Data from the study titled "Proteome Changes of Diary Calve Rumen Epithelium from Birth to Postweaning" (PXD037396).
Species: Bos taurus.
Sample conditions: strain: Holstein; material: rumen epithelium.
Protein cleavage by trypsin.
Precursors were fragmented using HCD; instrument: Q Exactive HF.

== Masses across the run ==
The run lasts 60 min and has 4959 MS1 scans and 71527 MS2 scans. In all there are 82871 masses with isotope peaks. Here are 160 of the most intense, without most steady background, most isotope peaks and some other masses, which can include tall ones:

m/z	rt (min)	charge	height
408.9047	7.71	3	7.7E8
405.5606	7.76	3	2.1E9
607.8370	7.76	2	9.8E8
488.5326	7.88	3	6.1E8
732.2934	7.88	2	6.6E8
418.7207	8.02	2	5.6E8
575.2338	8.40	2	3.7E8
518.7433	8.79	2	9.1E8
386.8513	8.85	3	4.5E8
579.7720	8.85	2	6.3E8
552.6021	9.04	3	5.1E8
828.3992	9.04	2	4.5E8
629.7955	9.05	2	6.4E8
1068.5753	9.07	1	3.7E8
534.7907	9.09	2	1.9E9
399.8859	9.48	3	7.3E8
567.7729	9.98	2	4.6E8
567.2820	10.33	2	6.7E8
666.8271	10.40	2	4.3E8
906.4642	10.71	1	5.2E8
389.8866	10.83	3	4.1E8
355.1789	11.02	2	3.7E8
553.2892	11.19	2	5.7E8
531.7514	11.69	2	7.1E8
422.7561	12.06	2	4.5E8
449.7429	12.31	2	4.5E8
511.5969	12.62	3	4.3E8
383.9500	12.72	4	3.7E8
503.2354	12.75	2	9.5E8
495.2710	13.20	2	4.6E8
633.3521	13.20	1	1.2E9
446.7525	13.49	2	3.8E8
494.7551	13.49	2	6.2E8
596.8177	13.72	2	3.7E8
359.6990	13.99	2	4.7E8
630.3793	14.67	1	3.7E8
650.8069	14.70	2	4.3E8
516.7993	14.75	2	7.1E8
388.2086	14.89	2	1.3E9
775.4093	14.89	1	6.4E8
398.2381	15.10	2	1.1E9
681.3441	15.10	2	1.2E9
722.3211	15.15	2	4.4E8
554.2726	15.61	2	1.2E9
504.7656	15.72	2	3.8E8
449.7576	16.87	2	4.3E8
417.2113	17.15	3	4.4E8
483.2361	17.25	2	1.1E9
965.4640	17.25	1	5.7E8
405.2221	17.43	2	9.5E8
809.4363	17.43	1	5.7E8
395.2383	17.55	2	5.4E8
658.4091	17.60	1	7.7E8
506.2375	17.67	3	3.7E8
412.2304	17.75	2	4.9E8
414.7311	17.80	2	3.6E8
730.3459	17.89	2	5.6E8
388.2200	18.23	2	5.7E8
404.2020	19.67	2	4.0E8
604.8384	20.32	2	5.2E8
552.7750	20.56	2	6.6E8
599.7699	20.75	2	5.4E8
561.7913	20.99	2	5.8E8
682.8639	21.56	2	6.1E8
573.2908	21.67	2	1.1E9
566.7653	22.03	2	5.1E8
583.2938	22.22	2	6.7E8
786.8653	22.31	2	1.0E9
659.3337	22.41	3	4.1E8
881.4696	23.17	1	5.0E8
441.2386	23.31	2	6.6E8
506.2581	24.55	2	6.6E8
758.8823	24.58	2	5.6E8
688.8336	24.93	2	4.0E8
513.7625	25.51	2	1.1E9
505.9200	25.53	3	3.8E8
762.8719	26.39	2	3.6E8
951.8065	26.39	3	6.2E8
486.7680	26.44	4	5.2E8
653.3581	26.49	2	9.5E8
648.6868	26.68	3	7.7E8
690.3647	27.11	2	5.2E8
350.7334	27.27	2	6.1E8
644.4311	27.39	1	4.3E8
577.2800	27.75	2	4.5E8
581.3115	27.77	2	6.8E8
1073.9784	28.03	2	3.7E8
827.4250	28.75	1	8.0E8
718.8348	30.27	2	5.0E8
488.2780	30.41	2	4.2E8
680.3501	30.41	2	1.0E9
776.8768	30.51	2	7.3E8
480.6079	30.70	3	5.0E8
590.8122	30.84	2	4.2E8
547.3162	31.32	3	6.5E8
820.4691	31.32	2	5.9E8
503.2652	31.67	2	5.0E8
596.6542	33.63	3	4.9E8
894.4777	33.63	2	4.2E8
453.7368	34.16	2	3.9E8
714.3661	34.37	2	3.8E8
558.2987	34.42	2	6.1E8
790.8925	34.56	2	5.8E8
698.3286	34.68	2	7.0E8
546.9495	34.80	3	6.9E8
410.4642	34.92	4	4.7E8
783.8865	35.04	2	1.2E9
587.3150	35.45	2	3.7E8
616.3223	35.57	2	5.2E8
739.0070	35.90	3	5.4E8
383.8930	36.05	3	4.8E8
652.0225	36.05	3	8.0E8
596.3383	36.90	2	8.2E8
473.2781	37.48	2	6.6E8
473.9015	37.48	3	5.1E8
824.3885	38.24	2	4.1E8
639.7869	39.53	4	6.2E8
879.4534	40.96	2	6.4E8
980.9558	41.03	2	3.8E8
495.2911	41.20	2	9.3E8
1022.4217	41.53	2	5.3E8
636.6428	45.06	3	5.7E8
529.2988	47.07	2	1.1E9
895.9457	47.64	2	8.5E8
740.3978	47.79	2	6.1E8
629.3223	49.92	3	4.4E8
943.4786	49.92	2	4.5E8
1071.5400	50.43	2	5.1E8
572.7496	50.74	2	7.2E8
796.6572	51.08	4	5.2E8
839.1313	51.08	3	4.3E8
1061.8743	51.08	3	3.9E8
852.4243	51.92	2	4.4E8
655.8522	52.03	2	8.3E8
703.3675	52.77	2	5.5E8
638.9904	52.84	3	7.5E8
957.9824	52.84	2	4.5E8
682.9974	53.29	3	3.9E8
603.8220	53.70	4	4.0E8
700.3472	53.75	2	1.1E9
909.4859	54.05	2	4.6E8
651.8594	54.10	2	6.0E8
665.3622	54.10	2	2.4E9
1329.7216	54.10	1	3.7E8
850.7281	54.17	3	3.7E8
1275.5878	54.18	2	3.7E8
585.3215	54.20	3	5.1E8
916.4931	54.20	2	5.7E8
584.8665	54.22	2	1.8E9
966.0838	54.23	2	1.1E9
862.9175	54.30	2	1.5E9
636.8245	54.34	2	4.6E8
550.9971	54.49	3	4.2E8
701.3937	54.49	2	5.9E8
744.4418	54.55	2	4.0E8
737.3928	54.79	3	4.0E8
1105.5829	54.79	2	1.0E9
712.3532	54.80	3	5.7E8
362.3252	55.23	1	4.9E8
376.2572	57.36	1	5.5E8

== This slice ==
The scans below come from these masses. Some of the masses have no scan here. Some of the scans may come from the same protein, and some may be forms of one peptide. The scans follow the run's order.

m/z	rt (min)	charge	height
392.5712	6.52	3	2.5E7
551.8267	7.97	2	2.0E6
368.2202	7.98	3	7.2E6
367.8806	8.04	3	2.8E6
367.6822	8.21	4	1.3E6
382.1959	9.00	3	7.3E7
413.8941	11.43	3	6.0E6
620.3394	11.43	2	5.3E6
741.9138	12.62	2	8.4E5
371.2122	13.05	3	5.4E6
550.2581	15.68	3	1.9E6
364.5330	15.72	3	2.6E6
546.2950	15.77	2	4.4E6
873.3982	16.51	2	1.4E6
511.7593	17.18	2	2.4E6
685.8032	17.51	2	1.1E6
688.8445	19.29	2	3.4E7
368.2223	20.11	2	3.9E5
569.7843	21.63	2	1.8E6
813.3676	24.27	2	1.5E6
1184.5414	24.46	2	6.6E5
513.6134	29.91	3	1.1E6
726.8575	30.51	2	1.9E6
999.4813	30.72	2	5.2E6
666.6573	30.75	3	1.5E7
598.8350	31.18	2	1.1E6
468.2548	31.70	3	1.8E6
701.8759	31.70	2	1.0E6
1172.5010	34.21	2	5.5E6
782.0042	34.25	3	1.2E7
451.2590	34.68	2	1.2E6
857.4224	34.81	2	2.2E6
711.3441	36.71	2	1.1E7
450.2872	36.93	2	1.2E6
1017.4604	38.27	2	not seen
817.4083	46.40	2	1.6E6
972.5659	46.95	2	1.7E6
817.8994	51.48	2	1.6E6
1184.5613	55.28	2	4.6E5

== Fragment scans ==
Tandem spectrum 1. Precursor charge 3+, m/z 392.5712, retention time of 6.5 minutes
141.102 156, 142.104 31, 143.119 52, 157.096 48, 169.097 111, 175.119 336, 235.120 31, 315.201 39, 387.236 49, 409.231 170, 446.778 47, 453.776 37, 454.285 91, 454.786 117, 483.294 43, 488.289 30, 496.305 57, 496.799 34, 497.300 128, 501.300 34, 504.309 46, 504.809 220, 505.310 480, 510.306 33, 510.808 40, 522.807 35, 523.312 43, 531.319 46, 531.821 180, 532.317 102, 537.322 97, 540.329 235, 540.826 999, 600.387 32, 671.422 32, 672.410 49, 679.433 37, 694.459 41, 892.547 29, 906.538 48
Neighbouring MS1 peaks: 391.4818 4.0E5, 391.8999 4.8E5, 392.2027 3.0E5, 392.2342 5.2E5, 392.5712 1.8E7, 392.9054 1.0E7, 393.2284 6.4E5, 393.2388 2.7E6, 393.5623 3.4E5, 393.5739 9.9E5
Peak identities: {"157.096": "a2+", "175.119": "y1+", "409.231": "y3+", "496.305": "y9++", "501.300": "b10++", "531.319": "y10-NH3++", "537.322": "y4+"}
Best match: PSIGGVKKPHR
Match probability: 0.50

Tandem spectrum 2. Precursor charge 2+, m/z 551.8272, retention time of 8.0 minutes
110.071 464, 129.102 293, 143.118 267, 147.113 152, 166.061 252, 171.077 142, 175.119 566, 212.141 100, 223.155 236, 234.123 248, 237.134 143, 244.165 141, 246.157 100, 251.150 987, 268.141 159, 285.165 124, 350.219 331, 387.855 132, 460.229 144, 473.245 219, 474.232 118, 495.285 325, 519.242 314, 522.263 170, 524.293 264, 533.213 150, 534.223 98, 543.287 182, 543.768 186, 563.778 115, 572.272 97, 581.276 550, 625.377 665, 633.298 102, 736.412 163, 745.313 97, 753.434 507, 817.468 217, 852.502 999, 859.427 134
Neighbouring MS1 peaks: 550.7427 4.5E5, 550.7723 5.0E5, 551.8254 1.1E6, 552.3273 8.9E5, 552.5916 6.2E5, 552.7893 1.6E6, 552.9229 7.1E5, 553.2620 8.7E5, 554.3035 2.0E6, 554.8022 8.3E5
Peak identities: {"110.071": "immonium H", "129.102": "y1-H2O+", "147.113": "y1+", "223.155": "a2+", "237.134": "internal-HV", "244.165": "y2+", "251.150": "b2+", "285.165": "internal-QR", "350.219": "b3+", "495.285": "y8++", "625.377": "y5+", "736.412": "y6-NH3+", "753.434": "y6+", "852.502": "y7+"}
Best match: LHVQPQRPK
Match probability: 0.99

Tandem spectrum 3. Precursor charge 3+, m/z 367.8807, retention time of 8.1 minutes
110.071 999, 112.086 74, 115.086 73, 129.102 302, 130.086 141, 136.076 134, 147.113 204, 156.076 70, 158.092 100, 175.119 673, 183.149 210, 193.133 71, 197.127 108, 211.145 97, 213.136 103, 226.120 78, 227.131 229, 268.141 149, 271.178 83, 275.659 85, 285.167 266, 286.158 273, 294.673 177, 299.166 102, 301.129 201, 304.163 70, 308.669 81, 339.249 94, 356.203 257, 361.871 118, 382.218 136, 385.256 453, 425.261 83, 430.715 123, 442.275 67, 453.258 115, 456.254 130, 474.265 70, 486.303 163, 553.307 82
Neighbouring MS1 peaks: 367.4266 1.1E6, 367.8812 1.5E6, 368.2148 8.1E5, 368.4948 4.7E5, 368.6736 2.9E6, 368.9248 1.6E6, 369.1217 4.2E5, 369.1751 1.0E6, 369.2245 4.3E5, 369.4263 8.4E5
Peak identities: {"110.071": "immonium H", "112.086": "immonium R-NH3", "158.092": "y1-NH3+", "175.119": "y1+", "183.149": "internal-PL-CO", "193.133": "y3++", "211.145": "internal-PL", "268.141": "b2-NH3+", "271.178": "y2-NH3+", "285.167": "b2+", "308.669": "b5++", "382.218": "b3+", "385.256": "y3+", "486.303": "y4+"}
Best match: QRPPHTPLR
Match probability: 0.99

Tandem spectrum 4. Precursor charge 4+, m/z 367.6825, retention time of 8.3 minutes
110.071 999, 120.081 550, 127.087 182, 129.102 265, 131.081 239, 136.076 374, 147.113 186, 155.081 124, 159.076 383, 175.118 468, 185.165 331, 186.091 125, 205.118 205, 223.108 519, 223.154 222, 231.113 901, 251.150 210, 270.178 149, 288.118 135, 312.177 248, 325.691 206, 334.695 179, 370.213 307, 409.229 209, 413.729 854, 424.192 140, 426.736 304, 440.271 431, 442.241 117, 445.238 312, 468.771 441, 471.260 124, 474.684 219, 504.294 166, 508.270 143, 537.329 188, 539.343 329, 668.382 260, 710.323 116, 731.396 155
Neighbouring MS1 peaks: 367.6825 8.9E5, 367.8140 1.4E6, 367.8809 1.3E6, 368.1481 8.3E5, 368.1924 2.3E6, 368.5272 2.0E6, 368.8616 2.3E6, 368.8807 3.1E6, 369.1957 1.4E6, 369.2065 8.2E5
Peak identities: {"110.071": "immonium H", "175.118": "y1+", "205.118": "y3++", "223.154": "a2+", "251.150": "b2+", "312.177": "y2+", "409.229": "y3+", "424.192": "y7++", "710.323": "y6+"}
Best match: HLLGAEHGDEPHR
Match probability: 0.99

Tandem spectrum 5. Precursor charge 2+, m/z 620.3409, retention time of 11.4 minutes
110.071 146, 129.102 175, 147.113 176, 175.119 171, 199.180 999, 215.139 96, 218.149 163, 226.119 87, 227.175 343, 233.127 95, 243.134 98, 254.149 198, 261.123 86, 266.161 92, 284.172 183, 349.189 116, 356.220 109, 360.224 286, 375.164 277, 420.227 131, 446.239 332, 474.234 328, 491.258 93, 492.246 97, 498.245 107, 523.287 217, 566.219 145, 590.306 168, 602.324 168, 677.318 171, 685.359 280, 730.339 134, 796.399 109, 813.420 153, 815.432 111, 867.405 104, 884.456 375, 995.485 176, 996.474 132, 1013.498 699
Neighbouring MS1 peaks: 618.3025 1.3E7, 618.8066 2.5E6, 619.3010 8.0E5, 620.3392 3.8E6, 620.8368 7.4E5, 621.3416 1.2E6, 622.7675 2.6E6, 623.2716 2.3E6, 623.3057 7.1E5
Peak identities: {"110.071": "immonium H", "129.102": "y1-H2O+", "147.113": "y1+", "199.180": "a2+", "215.139": "internal-IE-CO", "227.175": "b2+", "243.134": "internal-IE", "266.161": "y2-H2O+", "284.172": "y2+", "356.220": "b3+", "498.245": "y9-H2O++", "685.359": "y6+", "796.399": "y7-NH3+", "813.420": "y7+", "884.456": "y8+", "995.485": "y9-H2O+", "996.474": "y9-NH3+", "1013.498": "y9+"}
Best match: LIEAQSNSLHK
Match probability: 0.99

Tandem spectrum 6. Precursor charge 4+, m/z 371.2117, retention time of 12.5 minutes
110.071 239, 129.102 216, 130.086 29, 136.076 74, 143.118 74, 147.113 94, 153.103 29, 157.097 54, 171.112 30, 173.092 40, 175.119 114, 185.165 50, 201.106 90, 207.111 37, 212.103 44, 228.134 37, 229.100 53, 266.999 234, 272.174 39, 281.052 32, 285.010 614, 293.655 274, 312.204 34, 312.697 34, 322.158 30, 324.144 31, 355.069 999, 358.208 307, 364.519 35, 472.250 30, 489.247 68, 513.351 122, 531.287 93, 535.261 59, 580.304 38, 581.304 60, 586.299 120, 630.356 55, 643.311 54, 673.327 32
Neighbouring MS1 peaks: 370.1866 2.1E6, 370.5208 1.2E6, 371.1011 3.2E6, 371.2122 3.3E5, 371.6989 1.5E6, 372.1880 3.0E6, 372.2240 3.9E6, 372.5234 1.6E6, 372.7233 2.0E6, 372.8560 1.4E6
Peak identities: {"110.071": "immonium H", "129.102": "y1-H2O+", "130.086": "y1-NH3+", "143.118": "a2+", "147.113": "y1+", "153.103": "b2-H2O+", "171.112": "b2+"}
Best match: AVAEAAVVGHPHPVK
Match probability: 0.60

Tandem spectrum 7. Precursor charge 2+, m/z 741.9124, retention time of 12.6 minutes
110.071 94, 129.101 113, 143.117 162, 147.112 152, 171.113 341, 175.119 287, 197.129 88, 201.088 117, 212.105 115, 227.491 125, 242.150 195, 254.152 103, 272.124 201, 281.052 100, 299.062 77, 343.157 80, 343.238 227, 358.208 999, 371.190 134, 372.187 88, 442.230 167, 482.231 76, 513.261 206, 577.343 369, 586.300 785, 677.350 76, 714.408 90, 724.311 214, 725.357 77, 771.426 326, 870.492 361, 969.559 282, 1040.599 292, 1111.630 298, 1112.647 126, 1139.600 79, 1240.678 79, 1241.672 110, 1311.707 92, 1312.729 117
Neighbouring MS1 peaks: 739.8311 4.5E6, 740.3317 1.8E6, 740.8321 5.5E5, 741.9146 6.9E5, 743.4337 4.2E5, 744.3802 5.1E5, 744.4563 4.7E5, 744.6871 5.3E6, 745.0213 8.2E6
Peak identities: {"110.071": "immonium H", "129.101": "y1-H2O+", "143.117": "a2+", "147.112": "y1+", "171.113": "b2+", "197.129": "internal-PV", "201.088": "internal-AE", "242.150": "b3+", "272.124": "internal-AEA", "343.238": "y3+", "371.190": "b4+", "442.230": "b5+", "513.261": "b6+", "577.343": "y5+", "714.408": "y6+", "771.426": "y7+", "870.492": "y8+", "969.559": "y9+", "1040.599": "y10+", "1111.630": "y11+", "1139.600": "b12+", "1240.678": "y12+", "1241.672": "y12+ isotope", "1311.707": "y13+"}
Best match: AVAEAAVVGHPHPVK with an M+1 precursor
Match probability: 0.99

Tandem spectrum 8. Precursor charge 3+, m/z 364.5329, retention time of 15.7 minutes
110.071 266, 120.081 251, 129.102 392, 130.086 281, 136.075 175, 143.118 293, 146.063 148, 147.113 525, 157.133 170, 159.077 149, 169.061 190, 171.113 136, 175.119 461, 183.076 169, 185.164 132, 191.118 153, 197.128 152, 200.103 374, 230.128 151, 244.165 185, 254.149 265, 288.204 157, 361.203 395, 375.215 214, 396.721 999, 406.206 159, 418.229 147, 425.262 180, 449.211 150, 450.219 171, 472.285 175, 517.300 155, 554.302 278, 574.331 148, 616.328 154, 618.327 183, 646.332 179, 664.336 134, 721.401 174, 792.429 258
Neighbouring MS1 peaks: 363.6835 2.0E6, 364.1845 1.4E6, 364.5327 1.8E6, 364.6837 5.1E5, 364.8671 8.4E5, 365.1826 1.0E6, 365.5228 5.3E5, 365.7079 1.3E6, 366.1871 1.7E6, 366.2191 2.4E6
Peak identities: {"120.081": "immonium F", "129.102": "y1-H2O+", "130.086": "y1-NH3+", "147.113": "y1+", "159.077": "a2+", "169.061": "b2-H2O+", "361.203": "y6++", "375.215": "internal-AFR", "396.721": "y7++", "418.229": "y4+", "574.331": "y5+", "721.401": "y6+", "792.429": "y7+"}
Best match: EGIAFRPSSK
Match probability: 0.99

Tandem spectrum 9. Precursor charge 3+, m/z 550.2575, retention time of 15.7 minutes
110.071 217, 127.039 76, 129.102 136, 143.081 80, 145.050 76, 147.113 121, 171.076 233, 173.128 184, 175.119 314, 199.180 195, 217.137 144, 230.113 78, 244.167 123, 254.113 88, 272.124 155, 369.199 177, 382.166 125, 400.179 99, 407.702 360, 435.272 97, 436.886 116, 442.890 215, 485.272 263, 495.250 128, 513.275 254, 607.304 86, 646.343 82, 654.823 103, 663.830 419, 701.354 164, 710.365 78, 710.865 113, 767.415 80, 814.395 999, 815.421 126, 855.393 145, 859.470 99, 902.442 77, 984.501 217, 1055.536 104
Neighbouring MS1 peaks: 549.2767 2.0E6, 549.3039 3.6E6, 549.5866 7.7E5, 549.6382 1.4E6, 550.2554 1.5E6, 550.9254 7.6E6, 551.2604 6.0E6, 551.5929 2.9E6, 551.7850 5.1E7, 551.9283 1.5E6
Peak identities: nothing assigned
Best match: unidentified

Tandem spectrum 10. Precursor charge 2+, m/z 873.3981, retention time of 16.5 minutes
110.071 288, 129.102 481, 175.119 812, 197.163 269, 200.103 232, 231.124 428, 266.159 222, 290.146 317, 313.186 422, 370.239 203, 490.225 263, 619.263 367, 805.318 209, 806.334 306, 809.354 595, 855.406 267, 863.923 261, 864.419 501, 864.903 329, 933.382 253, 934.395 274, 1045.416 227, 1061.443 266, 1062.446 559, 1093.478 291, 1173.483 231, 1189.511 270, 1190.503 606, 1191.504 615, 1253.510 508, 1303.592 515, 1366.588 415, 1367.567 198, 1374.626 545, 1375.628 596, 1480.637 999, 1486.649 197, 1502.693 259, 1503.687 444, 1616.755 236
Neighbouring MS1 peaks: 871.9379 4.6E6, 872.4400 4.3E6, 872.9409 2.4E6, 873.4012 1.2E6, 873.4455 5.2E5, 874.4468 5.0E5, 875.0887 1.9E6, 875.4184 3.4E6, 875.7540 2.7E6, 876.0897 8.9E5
Peak identities: {"110.071": "immonium H", "175.119": "y1+", "266.159": "b2+", "809.354": "y13++", "1093.478": "y9+", "1253.510": "y10+", "1366.588": "y11+", "1480.637": "y12+"}
Best match: KHNLC[Carbamidomethyl]GETEEEMIR
Match probability: 0.90

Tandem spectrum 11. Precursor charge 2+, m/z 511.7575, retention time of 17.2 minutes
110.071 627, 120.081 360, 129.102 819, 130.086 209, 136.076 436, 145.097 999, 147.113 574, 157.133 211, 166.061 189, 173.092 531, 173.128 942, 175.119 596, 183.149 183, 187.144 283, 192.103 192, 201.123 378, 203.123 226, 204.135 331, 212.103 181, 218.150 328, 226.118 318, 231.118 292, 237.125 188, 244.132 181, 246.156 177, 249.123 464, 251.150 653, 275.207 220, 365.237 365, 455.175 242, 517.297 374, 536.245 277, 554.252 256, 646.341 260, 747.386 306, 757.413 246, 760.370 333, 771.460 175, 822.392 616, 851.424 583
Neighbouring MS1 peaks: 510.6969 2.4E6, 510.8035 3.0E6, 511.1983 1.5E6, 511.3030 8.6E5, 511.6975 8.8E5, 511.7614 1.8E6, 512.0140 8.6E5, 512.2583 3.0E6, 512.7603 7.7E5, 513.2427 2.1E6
Peak identities: {"173.128": "a2+", "175.119": "y1+", "201.123": "b2+", "246.156": "y2+", "822.392": "y8+"}
Best match: SISSSLSDAR
Match probability: 0.70

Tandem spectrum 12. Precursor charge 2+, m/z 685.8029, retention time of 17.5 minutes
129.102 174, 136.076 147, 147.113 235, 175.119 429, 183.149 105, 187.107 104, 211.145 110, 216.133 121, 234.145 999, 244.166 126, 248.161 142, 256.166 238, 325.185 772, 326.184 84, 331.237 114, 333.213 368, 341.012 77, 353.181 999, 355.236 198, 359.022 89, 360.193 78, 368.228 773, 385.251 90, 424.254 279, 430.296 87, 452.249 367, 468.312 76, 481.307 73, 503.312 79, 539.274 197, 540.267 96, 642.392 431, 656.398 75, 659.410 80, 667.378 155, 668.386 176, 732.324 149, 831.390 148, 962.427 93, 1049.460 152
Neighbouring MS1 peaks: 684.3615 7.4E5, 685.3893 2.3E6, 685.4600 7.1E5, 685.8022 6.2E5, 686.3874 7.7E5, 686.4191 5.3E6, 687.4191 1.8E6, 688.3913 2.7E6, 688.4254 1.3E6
Peak identities: {"136.076": "immonium Y", "175.119": "y1+", "360.193": "y3+", "732.324": "y6+", "831.390": "y7+", "962.427": "y8+", "1049.460": "y9+"}
Best match: TGYSMVQEN[Deamidated]GQR
Match probability: 0.80

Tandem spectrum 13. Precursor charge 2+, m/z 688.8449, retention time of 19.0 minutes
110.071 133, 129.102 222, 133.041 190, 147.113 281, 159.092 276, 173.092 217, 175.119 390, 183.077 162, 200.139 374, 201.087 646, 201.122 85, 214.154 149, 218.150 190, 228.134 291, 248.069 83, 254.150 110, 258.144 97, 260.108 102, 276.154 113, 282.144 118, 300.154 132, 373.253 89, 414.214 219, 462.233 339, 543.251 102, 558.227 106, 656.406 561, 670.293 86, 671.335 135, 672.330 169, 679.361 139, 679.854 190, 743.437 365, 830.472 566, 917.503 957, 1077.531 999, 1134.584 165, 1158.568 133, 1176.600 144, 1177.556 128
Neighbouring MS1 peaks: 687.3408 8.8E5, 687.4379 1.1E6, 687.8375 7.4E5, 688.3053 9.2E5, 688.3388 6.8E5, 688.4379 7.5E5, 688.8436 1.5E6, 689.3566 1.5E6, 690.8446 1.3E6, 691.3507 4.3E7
Peak identities: {"133.041": "immonium C(cam)", "173.092": "a2+", "175.119": "y1+", "183.077": "b2-H2O+", "201.087": "b2+", "248.069": "internal-C[Carbamidomethyl]S", "260.108": "internal-VC[Carbamidomethyl]", "282.144": "b3-H2O+", "300.154": "b3+", "373.253": "y3+", "656.406": "y6+", "743.437": "y7+", "830.472": "y8+", "917.503": "y9+", "1077.531": "y10+", "1176.600": "y11+"}
Best match: EAVC[Carbamidomethyl]SSSPSVVVR
Match probability: 0.99

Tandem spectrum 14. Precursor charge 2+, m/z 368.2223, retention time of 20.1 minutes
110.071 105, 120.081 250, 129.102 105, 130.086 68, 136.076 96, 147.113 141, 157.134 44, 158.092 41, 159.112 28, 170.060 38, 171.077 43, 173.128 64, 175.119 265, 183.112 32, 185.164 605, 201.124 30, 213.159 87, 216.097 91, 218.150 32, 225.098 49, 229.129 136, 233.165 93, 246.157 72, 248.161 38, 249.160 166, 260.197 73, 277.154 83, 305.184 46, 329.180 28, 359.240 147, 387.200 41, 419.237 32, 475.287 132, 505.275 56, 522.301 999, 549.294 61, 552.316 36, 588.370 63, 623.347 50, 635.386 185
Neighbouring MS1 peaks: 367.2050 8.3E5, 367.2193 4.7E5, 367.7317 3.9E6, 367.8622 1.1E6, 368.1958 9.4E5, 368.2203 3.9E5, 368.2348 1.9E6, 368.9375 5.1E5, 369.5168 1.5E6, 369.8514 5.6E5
Peak identities: {"120.081": "immonium F", "129.102": "y1-H2O+", "130.086": "y1-NH3+", "147.113": "y1+", "201.124": "y4-NH3++", "233.165": "a2+", "260.197": "y2+", "475.287": "y5+", "588.370": "y6+"}
Best match: FIGTGIK
Match probability: 0.65
Other candidates: FLALGSK (prob. 0.30)
More than one peptide fits the precursor and some of the fragments.

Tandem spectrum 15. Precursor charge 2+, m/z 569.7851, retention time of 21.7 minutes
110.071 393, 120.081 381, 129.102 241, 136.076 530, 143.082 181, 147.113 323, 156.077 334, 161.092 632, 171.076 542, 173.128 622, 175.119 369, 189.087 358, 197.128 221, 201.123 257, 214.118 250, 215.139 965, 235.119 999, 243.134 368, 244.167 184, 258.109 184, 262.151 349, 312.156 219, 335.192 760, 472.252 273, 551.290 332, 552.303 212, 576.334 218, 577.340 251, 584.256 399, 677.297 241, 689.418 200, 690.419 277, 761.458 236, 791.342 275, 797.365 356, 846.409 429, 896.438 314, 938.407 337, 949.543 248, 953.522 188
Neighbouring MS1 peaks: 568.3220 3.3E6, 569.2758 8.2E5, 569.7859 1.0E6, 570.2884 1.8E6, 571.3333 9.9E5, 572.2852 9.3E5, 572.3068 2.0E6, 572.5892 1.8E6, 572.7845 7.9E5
Peak identities: nothing assigned
Best match: no confident match

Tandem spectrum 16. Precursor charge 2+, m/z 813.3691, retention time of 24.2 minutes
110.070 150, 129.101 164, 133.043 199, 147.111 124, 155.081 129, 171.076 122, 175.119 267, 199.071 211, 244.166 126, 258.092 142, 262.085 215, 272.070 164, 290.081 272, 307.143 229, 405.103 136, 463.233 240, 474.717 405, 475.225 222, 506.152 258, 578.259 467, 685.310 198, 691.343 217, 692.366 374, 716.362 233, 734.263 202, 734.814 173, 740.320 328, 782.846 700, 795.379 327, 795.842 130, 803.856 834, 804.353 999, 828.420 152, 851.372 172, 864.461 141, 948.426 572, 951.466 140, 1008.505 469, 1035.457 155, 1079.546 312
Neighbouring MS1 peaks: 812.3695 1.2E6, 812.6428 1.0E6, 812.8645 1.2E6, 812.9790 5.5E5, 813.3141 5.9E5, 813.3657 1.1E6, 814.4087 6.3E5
Peak identities: {"133.043": "immonium C(cam)", "175.119": "y1+", "262.085": "a2+", "272.070": "b2-H2O+", "290.081": "b2+", "692.366": "y6+", "740.320": "y14-NH3++", "804.353": "p-H2O++", "864.461": "y8+", "1008.505": "y10+", "1079.546": "y11+"}
Best match: EC[Carbamidomethyl]EQAGSTAPSVFSR
Match probability: 0.90

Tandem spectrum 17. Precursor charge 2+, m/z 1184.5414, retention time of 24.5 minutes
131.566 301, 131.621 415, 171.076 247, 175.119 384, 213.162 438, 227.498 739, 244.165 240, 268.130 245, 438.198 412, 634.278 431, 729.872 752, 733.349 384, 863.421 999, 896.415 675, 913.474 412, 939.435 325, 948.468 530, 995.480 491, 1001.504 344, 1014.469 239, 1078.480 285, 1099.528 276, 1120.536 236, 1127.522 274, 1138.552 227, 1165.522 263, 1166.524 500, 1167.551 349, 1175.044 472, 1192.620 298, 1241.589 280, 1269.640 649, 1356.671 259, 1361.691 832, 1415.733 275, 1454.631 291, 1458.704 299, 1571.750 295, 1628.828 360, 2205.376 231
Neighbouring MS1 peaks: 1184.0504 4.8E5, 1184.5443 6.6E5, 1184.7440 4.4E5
Peak identities: {"213.162": "b2+", "913.474": "b9+", "1099.528": "b11+", "1127.522": "y21++", "1138.552": "b12-H2O+", "1175.044": "p-H2O++", "1269.640": "b13+", "1356.671": "b14+", "1454.631": "y13+", "1571.750": "b16+"}
Best match: LVVSGADRDGEGLSSQC[Carbamidomethyl]EC[Carbamidomethyl]SIK with an M+1 precursor
Match probability: 0.90

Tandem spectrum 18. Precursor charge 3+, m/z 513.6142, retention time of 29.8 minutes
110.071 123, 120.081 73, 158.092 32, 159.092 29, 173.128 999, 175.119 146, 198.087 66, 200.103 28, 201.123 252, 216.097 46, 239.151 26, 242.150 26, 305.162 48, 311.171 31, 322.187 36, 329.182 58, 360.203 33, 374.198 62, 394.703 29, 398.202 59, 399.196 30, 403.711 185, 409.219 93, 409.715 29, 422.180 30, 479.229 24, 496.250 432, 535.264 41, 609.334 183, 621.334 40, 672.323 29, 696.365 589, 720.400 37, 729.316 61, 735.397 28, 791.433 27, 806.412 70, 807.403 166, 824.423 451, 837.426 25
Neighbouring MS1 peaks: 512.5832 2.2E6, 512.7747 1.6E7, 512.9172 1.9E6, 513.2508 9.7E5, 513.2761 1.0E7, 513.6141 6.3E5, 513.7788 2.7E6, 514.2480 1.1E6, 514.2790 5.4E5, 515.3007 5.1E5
Peak identities: {"110.071": "immonium H", "120.081": "immonium F", "158.092": "y1-NH3+", "175.119": "y1+", "239.151": "b4-H2O++", "311.171": "y5++", "374.198": "b6++", "409.715": "b7++", "621.334": "y5+", "720.400": "y6+", "791.433": "y7+"}
Best match: RPQIDHAVEGFIR with an M+1 precursor
Match probability: 0.50

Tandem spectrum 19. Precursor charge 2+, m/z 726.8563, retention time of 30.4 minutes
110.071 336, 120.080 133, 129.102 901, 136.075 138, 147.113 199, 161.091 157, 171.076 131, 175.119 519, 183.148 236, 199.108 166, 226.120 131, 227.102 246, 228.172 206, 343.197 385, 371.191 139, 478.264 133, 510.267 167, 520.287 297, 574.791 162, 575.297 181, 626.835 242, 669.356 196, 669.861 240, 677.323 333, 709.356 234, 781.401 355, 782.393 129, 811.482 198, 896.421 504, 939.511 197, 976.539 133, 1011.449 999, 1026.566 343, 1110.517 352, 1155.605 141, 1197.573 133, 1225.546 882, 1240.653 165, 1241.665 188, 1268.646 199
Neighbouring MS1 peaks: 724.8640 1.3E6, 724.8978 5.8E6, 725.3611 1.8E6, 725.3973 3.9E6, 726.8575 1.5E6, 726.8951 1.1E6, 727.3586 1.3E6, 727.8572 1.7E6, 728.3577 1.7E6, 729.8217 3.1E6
Peak identities: {"120.080": "immonium F", "175.119": "y1+", "199.108": "internal-PT", "228.172": "b2+", "343.197": "b3+", "520.287": "y4+", "677.323": "y11++", "781.401": "y6+", "896.421": "y7+", "1011.449": "y8+", "1110.517": "y9+", "1225.546": "y10+"}
Best match: VKDVN[Deamidated]DNFPTFR
Match probability: 0.98

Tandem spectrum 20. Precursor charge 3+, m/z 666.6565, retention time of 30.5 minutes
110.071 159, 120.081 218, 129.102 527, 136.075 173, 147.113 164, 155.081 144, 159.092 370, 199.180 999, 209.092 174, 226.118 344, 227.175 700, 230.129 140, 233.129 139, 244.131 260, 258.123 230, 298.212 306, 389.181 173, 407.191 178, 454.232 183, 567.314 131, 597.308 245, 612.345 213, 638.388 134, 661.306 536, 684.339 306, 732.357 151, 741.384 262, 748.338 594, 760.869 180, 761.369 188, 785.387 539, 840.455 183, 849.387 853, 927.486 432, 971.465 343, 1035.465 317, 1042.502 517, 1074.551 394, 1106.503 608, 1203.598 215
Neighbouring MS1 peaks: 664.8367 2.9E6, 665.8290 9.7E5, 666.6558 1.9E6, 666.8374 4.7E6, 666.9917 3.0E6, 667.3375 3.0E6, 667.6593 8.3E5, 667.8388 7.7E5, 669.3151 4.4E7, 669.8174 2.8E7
Peak identities: {"110.071": "immonium H", "120.081": "immonium F", "129.102": "y1-H2O+", "136.075": "immonium Y", "147.113": "y1+", "226.118": "b2-H2O+", "244.131": "b2+", "389.181": "b3-H2O+", "407.191": "b3+", "612.345": "y5+", "732.357": "y12++", "741.384": "y6+", "760.869": "y13++", "761.369": "y13++ isotope", "840.455": "y7+", "927.486": "y8+", "1074.551": "y9+", "1203.598": "y10+"}
Best match: DKYAGPYEFSVEHQSLK
Match probability: 0.99
Probable second peptide in the scan: LIAWTSPQNM[Oxidation]R [z=2] - b2+ 227.175, b3+ 298.212, y5+ 661.306, y6+ 748.338, y7+ 849.387, y8+ 1035.465, y9+ 1106.503

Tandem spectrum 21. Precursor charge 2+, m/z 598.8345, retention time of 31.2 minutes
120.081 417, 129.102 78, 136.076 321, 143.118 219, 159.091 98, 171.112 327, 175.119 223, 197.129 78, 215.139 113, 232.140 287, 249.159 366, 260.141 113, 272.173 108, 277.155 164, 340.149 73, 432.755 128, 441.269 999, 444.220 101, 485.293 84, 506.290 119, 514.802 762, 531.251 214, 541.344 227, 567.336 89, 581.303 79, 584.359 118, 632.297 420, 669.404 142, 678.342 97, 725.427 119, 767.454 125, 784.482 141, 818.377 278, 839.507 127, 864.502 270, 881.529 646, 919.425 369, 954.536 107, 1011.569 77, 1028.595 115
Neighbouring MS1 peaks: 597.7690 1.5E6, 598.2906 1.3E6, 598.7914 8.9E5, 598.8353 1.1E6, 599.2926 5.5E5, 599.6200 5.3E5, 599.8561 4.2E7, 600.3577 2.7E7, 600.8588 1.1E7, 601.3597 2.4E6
Peak identities: {"175.119": "y1+", "215.139": "a2+", "340.149": "b3-H2O+", "541.344": "y5+", "669.404": "y6+", "839.507": "y8+", "954.536": "y9+"}
Best match: ELDAVQPGVLR
Match probability: 0.90
Probable second peptide in the scan: LYTWTSPDGR [z=2] - y2+ 232.140, b2+ 277.155, y4+ 444.220, y5+ 531.251, y6+ 632.297, y7+ 818.377, y8+ 919.425

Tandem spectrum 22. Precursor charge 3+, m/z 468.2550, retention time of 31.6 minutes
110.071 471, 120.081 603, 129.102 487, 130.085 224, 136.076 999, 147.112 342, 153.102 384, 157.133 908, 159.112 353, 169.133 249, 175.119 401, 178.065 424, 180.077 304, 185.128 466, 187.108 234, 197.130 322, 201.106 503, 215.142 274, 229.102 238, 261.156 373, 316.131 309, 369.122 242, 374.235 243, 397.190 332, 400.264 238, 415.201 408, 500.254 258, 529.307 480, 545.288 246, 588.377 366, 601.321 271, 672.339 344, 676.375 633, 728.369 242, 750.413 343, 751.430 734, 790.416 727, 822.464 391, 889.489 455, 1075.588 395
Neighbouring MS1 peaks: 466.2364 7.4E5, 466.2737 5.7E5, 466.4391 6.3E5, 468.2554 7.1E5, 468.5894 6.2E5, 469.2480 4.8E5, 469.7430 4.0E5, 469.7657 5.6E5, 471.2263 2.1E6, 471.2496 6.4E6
Peak identities: {"120.081": "immonium F", "129.102": "y1-H2O+", "130.085": "y1-NH3+", "147.112": "y1+", "169.133": "a2+", "197.130": "b2+", "316.131": "internal-PMS", "397.190": "b4-H2O+", "400.264": "y3+", "415.201": "b4+", "529.307": "y4+", "676.375": "y5+", "790.416": "y6+", "889.489": "y7+", "1075.588": "y9+"}
Best match: VPMSVVNFERPK
Match probability: 0.99

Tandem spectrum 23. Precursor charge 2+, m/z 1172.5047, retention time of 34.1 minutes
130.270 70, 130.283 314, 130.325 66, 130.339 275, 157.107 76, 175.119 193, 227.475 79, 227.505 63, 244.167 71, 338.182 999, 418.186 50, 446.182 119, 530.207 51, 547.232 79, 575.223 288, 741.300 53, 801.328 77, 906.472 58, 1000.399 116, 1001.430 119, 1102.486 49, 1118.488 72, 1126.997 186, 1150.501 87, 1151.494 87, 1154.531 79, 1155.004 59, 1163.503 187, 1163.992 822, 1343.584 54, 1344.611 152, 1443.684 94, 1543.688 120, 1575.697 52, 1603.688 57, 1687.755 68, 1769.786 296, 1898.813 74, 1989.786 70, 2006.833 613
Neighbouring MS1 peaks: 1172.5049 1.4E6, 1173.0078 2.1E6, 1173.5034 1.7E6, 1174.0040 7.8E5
Peak identities: {"157.107": "y1-H2O+", "175.119": "y1+", "338.182": "y2+", "418.186": "a3+", "446.182": "b3+", "547.232": "a4+", "575.223": "b4+", "741.300": "y5+", "801.328": "b6+", "1000.399": "y7+", "1001.430": "b8+", "1102.486": "b9+", "1163.503": "p-H2O++", "1163.992": "p-NH3++", "1343.584": "y10+", "1344.611": "b11+", "1443.684": "b12+", "1543.688": "y12+", "1603.688": "b13+", "1769.786": "y14+", "1898.813": "y15+", "1989.786": "b16-NH3+", "2006.833": "b16+"}
Best match: RC[Carbamidomethyl]EEPESLTLEVC[Carbamidomethyl]QC[Carbamidomethyl]DYR
Match probability: 0.99

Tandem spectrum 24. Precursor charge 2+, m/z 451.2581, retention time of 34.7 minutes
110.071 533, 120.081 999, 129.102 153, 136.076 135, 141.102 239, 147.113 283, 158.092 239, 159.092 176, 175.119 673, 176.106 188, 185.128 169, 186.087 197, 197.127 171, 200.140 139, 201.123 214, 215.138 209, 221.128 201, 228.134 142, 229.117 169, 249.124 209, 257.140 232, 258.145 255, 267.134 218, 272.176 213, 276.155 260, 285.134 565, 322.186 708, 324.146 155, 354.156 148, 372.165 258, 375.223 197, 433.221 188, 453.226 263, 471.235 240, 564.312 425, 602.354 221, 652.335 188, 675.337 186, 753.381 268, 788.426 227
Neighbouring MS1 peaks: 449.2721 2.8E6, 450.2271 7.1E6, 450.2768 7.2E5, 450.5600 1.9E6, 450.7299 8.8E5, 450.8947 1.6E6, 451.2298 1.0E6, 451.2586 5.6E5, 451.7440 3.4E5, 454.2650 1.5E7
Peak identities: {"129.102": "y1-H2O+", "147.113": "y1+", "159.092": "immonium W", "258.145": "y2-H2O+", "272.176": "a2+", "276.155": "y2+", "375.223": "y3+", "602.354": "y5+", "788.426": "y6+"}
Best match: LWNIVEK
Match probability: 0.99

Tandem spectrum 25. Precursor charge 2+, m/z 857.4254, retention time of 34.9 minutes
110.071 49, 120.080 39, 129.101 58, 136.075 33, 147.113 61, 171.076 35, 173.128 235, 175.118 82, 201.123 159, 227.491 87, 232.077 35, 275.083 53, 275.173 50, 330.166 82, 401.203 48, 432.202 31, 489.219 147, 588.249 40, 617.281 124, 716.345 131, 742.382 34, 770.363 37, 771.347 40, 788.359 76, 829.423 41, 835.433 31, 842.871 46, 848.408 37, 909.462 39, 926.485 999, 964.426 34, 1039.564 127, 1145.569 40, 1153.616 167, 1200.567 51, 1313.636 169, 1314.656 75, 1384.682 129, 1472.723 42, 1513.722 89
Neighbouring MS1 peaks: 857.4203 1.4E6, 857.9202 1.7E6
Peak identities: {"173.128": "a2+", "175.118": "y1+", "201.123": "b2+", "330.166": "b3+", "401.203": "b4+", "432.202": "y3+", "489.219": "y4+", "617.281": "y5+", "716.345": "y6+", "788.359": "b7+", "829.423": "y7+", "848.408": "p-H2O++", "909.462": "y8-NH3+", "926.485": "y8+", "1039.564": "y9+", "1153.616": "y10+", "1313.636": "y11+", "1384.682": "y12+", "1513.722": "y13+"}
Best match: TVEAC[Carbamidomethyl]NLPIVQGPC[Carbamidomethyl]R
Match probability: 0.99

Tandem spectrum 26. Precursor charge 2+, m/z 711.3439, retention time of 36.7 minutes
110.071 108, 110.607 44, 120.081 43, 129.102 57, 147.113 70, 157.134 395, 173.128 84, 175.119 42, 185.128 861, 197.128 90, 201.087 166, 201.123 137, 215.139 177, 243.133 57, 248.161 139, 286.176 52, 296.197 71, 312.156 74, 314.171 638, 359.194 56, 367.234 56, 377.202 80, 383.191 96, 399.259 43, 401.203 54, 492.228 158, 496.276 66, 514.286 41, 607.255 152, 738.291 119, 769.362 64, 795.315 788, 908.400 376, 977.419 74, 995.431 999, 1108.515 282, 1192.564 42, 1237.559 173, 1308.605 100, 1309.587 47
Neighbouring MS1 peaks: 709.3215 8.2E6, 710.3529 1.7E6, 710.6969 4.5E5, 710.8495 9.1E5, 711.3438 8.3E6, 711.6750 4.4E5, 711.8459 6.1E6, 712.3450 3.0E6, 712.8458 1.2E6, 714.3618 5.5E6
Peak identities: {"129.102": "y1-H2O+", "147.113": "y1+", "157.134": "a2+", "173.128": "internal-IS-CO", "185.128": "b2+", "201.087": "internal-AE", "201.123": "internal-IS", "215.139": "internal-EI-CO", "243.133": "internal-EI", "248.161": "y2+", "286.176": "a3+", "314.171": "b3+", "359.194": "y3-H2O+", "377.202": "y3+", "401.203": "internal-AEIS", "492.228": "y4+", "496.276": "b5-H2O+", "514.286": "b5+", "607.255": "y5+", "738.291": "y6+", "795.315": "y7+", "908.400": "y8+", "977.419": "y9-H2O+", "995.431": "y9+", "1108.515": "y10+", "1237.559": "y11+", "1308.605": "y12+"}
Best match: LAEISLGMDDETK
Match probability: 0.99

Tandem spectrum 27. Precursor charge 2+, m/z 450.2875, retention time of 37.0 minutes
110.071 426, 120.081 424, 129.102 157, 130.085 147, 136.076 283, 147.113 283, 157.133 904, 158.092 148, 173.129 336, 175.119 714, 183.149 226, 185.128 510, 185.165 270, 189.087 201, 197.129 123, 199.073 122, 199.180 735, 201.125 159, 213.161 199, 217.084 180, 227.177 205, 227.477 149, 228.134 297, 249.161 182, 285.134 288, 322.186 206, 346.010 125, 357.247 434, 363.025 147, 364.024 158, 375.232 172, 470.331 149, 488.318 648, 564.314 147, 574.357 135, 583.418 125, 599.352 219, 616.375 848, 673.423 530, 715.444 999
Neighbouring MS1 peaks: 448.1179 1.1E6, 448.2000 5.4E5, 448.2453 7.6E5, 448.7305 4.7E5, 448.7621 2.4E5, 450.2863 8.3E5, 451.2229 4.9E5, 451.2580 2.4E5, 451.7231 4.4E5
Peak identities: {"157.133": "a2+", "158.092": "y1-NH3+", "173.129": "internal-LS-CO", "175.119": "y1+", "185.128": "b2+", "185.165": "internal-LV-CO", "201.125": "internal-LS", "213.161": "internal-LV", "228.134": "internal-VQ", "375.232": "y3+", "488.318": "y4+", "599.352": "y5-NH3+", "616.375": "y5+", "715.444": "y6+"}
Best match: ALVQLSLR
Match probability: 0.99

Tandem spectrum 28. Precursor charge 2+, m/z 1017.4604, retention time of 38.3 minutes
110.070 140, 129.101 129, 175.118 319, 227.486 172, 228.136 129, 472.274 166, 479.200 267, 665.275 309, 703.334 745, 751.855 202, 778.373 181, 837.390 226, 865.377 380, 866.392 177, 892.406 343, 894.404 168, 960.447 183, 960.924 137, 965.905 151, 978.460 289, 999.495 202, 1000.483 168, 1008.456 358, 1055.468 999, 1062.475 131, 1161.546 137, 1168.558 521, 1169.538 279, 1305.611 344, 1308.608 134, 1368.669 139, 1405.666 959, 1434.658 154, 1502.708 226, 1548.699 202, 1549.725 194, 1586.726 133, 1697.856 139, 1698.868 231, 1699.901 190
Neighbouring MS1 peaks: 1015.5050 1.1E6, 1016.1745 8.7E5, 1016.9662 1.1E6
Peak identities: {"110.070": "immonium H", "175.118": "y1+", "228.136": "b2+", "479.200": "y4+", "665.275": "y5+", "778.373": "y6+", "865.377": "b7+", "892.406": "y7+", "894.404": "y14-H2O++", "960.447": "b8-H2O+", "978.460": "b8+", "1008.456": "p-NH3++", "1055.468": "y8+", "1168.558": "y9+", "1305.611": "y10+", "1434.658": "y11+", "1548.699": "y12+"}
Best match: LNQENEHIYNLWC[Carbamidomethyl]SGR with an M+1 precursor
Match probability: 0.90

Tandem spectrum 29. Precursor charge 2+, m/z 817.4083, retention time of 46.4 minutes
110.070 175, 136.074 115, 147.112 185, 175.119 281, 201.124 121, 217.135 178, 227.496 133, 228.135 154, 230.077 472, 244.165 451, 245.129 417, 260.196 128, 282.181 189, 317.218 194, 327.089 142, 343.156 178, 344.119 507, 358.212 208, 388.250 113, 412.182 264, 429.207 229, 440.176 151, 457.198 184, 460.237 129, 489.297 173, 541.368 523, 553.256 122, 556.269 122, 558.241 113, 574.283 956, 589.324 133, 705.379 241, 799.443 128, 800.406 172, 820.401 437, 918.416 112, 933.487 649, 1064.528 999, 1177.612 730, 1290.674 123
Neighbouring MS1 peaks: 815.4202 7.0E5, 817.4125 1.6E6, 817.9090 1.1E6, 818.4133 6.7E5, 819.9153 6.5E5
Peak identities: {"147.112": "y1+", "217.135": "internal-LM-CO", "228.135": "internal-GGL", "230.077": "b2+", "245.129": "internal-LM", "260.196": "y2+", "317.218": "y3+", "327.089": "b4-NH3+", "344.119": "b4+", "358.212": "internal-LLM", "388.250": "y4+", "429.207": "a5+", "440.176": "b5-NH3+", "457.198": "b5+", "489.297": "y5+", "553.256": "b6-NH3+", "705.379": "y7+", "820.401": "y8+", "933.487": "y9+", "1064.528": "y10+", "1177.612": "y11+"}
Best match: NDGGLLMIDSETAGIK
Match probability: 0.99

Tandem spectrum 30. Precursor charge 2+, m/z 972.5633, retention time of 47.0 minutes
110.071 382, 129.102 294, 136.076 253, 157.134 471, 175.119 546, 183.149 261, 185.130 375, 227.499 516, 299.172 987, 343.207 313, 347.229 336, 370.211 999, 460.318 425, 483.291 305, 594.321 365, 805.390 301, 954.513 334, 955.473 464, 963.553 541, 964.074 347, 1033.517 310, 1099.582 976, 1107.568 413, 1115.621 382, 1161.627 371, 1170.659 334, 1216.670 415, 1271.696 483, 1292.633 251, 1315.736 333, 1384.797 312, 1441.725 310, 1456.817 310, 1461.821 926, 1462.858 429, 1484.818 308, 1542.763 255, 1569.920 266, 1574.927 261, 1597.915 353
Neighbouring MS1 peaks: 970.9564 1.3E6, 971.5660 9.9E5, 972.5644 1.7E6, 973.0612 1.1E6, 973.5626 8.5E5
Peak identities: {"129.102": "y1-H2O+", "157.134": "a2+", "185.130": "b2+", "299.172": "b3+", "347.229": "y3+", "370.211": "b4+", "460.318": "y4+", "483.291": "b5+", "805.390": "b8+", "963.553": "p-H2O++", "1033.517": "b10+", "1456.817": "a14+", "1461.821": "y13+", "1484.818": "b14+", "1574.927": "y14+", "1597.915": "b15+"}
Best match: ALNALGQDVEKPLILTVK and a sodium ion in place of a proton (+21.982 Da), position not fixed by the fragments
Match probability: 0.40

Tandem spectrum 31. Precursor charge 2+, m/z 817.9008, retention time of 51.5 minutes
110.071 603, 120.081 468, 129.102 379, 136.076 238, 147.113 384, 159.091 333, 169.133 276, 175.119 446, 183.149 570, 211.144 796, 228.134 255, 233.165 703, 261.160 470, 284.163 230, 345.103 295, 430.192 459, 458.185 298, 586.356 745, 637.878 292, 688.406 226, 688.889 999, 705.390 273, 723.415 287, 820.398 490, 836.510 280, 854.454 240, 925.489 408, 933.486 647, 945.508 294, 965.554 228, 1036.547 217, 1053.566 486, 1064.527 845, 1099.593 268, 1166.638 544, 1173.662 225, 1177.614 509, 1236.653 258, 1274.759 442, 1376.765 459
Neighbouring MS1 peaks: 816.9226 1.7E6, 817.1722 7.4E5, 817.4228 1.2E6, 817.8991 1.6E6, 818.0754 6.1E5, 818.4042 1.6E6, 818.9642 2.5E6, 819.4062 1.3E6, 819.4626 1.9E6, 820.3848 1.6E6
Relative to scan 29, this peptide measures about 0.98 Da heavier. Recurring here: scan 29's y1+, y8+, y9+, y10+ and y11+. Moved by the same mass: that scan's b4+ to 345.103, b5+ to 458.185.
Peak identities: {"129.102": "y1-H2O+", "147.113": "y1+", "228.134": "internal-GGL", "345.103": "b4+", "430.192": "a5+", "458.185": "b5+", "820.398": "y8+", "933.486": "y9+", "1064.527": "y10+", "1177.614": "y11+"}
Best match: N[Deamidated]DGGLLMIDSETAGIK
Match probability: 0.85

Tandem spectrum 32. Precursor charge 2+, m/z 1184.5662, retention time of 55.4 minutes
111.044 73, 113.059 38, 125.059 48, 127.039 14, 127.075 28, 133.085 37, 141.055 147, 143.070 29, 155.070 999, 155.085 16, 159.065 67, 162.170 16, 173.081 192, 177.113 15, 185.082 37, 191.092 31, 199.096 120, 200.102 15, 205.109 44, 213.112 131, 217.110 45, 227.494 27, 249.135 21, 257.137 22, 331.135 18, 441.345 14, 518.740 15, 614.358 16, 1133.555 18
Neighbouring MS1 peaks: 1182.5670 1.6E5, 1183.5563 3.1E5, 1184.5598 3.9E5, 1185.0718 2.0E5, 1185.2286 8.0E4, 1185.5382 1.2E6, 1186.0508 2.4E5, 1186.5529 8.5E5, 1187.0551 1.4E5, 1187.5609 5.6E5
Peak identities: nothing assigned
Best match: not identified

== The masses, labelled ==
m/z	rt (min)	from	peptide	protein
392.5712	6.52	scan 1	PSIGGVKKPHR (uncertain)	a variant or close relative of Histone H3.1 (P68432), if the peptide is right
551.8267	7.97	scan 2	LHVQPQRPK	SLIRP
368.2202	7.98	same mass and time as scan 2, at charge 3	LHVQPQRPK	SLIRP
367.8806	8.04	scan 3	QRPPHTPLR	FAM120A
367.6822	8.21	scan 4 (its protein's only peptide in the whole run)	HLLGAEHGDEPHR	WDR18 (rests on one peptide)
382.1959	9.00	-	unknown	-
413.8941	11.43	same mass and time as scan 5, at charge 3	LIEAQSNSLHK	ERMP1
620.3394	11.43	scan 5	LIEAQSNSLHK	ERMP1
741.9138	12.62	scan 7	AVAEAAVVGHPHPVK with an M+1 precursor	ACSS2
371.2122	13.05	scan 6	AVAEAAVVGHPHPVK (uncertain)	ACSS2, if the peptide is right
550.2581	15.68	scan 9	unknown	-
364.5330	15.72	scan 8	EGIAFRPSSK	DSG3
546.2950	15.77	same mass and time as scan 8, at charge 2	EGIAFRPSSK	DSG3
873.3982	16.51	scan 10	KHNLC[Carbamidomethyl]GETEEEMIR	GSTM1
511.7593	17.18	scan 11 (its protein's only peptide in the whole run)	SISSSLSDAR (uncertain)	SEC24B, if the peptide is right (rests on one peptide)
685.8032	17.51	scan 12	TGYSMVQEN[Deamidated]GQR (uncertain)	RBM47, if the peptide is right
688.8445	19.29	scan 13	EAVC[Carbamidomethyl]SSSPSVVVR	DSG3
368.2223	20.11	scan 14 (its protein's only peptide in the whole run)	FIGTGIK (uncertain)	ATG2B, if the peptide is right (rests on one peptide)
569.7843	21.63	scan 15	unknown	-
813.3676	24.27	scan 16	EC[Carbamidomethyl]EQAGSTAPSVFSR	MUSTN1
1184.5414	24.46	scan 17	LVVSGADRDGEGLSSQC[Carbamidomethyl]EC[Carbamidomethyl]SIK with an M+1 precursor	DSG3
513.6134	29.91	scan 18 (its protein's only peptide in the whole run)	RPQIDHAVEGFIR with an M+1 precursor (uncertain)	SMAP2, if the peptide is right (rests on one peptide)
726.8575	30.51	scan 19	VKDVN[Deamidated]DNFPTFR	DSG3
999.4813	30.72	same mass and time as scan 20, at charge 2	DKYAGPYEFSVEHQSLK	DSG3
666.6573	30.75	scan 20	DKYAGPYEFSVEHQSLK	DSG3
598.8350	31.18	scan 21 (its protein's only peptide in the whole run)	ELDAVQPGVLR	ADO (rests on one peptide)
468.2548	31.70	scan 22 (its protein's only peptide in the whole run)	VPMSVVNFERPK	MRPL9 (rests on one peptide)
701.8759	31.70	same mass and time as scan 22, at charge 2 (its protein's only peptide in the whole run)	VPMSVVNFERPK	MRPL9 (rests on one peptide)
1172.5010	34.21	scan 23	RC[Carbamidomethyl]EEPESLTLEVC[Carbamidomethyl]QC[Carbamidomethyl]DYR	DSG3
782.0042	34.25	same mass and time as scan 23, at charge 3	RC[Carbamidomethyl]EEPESLTLEVC[Carbamidomethyl]QC[Carbamidomethyl]DYR	DSG3
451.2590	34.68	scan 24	LWNIVEK	ACSS2
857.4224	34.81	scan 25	TVEAC[Carbamidomethyl]NLPIVQGPC[Carbamidomethyl]R	AMBP
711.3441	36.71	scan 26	LAEISLGMDDETK	DSG3
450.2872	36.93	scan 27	ALVQLSLR	ERMP1
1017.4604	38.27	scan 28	LNQENEHIYNLWC[Carbamidomethyl]SGR with an M+1 precursor	CCDC47
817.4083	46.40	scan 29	NDGGLLMIDSETAGIK	DSG3
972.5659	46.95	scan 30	ALNALGQDVEKPLILTVK plus a sodium ion in place of a proton (+21.982 Da), site not determined (only a guess)	DSG3, if the peptide is right
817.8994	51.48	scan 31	N[Deamidated]DGGLLMIDSETAGIK	DSG3
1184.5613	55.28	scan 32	unknown	-

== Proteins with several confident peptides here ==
- Scans 5 and 27: 2 peptides of Endoplasmic reticulum metallopeptidase 1 (ERMP1, F1MI95). These scans cover residues 89-96 and 150-160 of its 908 residues.
- Scans 7 and 24: 2 peptides of Propionate--CoA ligase (ACSS2, A0A3Q1MB37). These scans cover residues 485-491 and 684-698 of its 792 residues. Scan 6 may belong here too.
- Scans 8, 13, 17, 19, 20, 23, 26, 29 and 31: 8 peptides of Desmoglein 3 (DSG3, E1BM91). These scans cover residues 234-267, 378-387, 429-444, 499-511, 518-534, 575-592 and 843-855 of its 988 residues. Scan 30 may belong here too.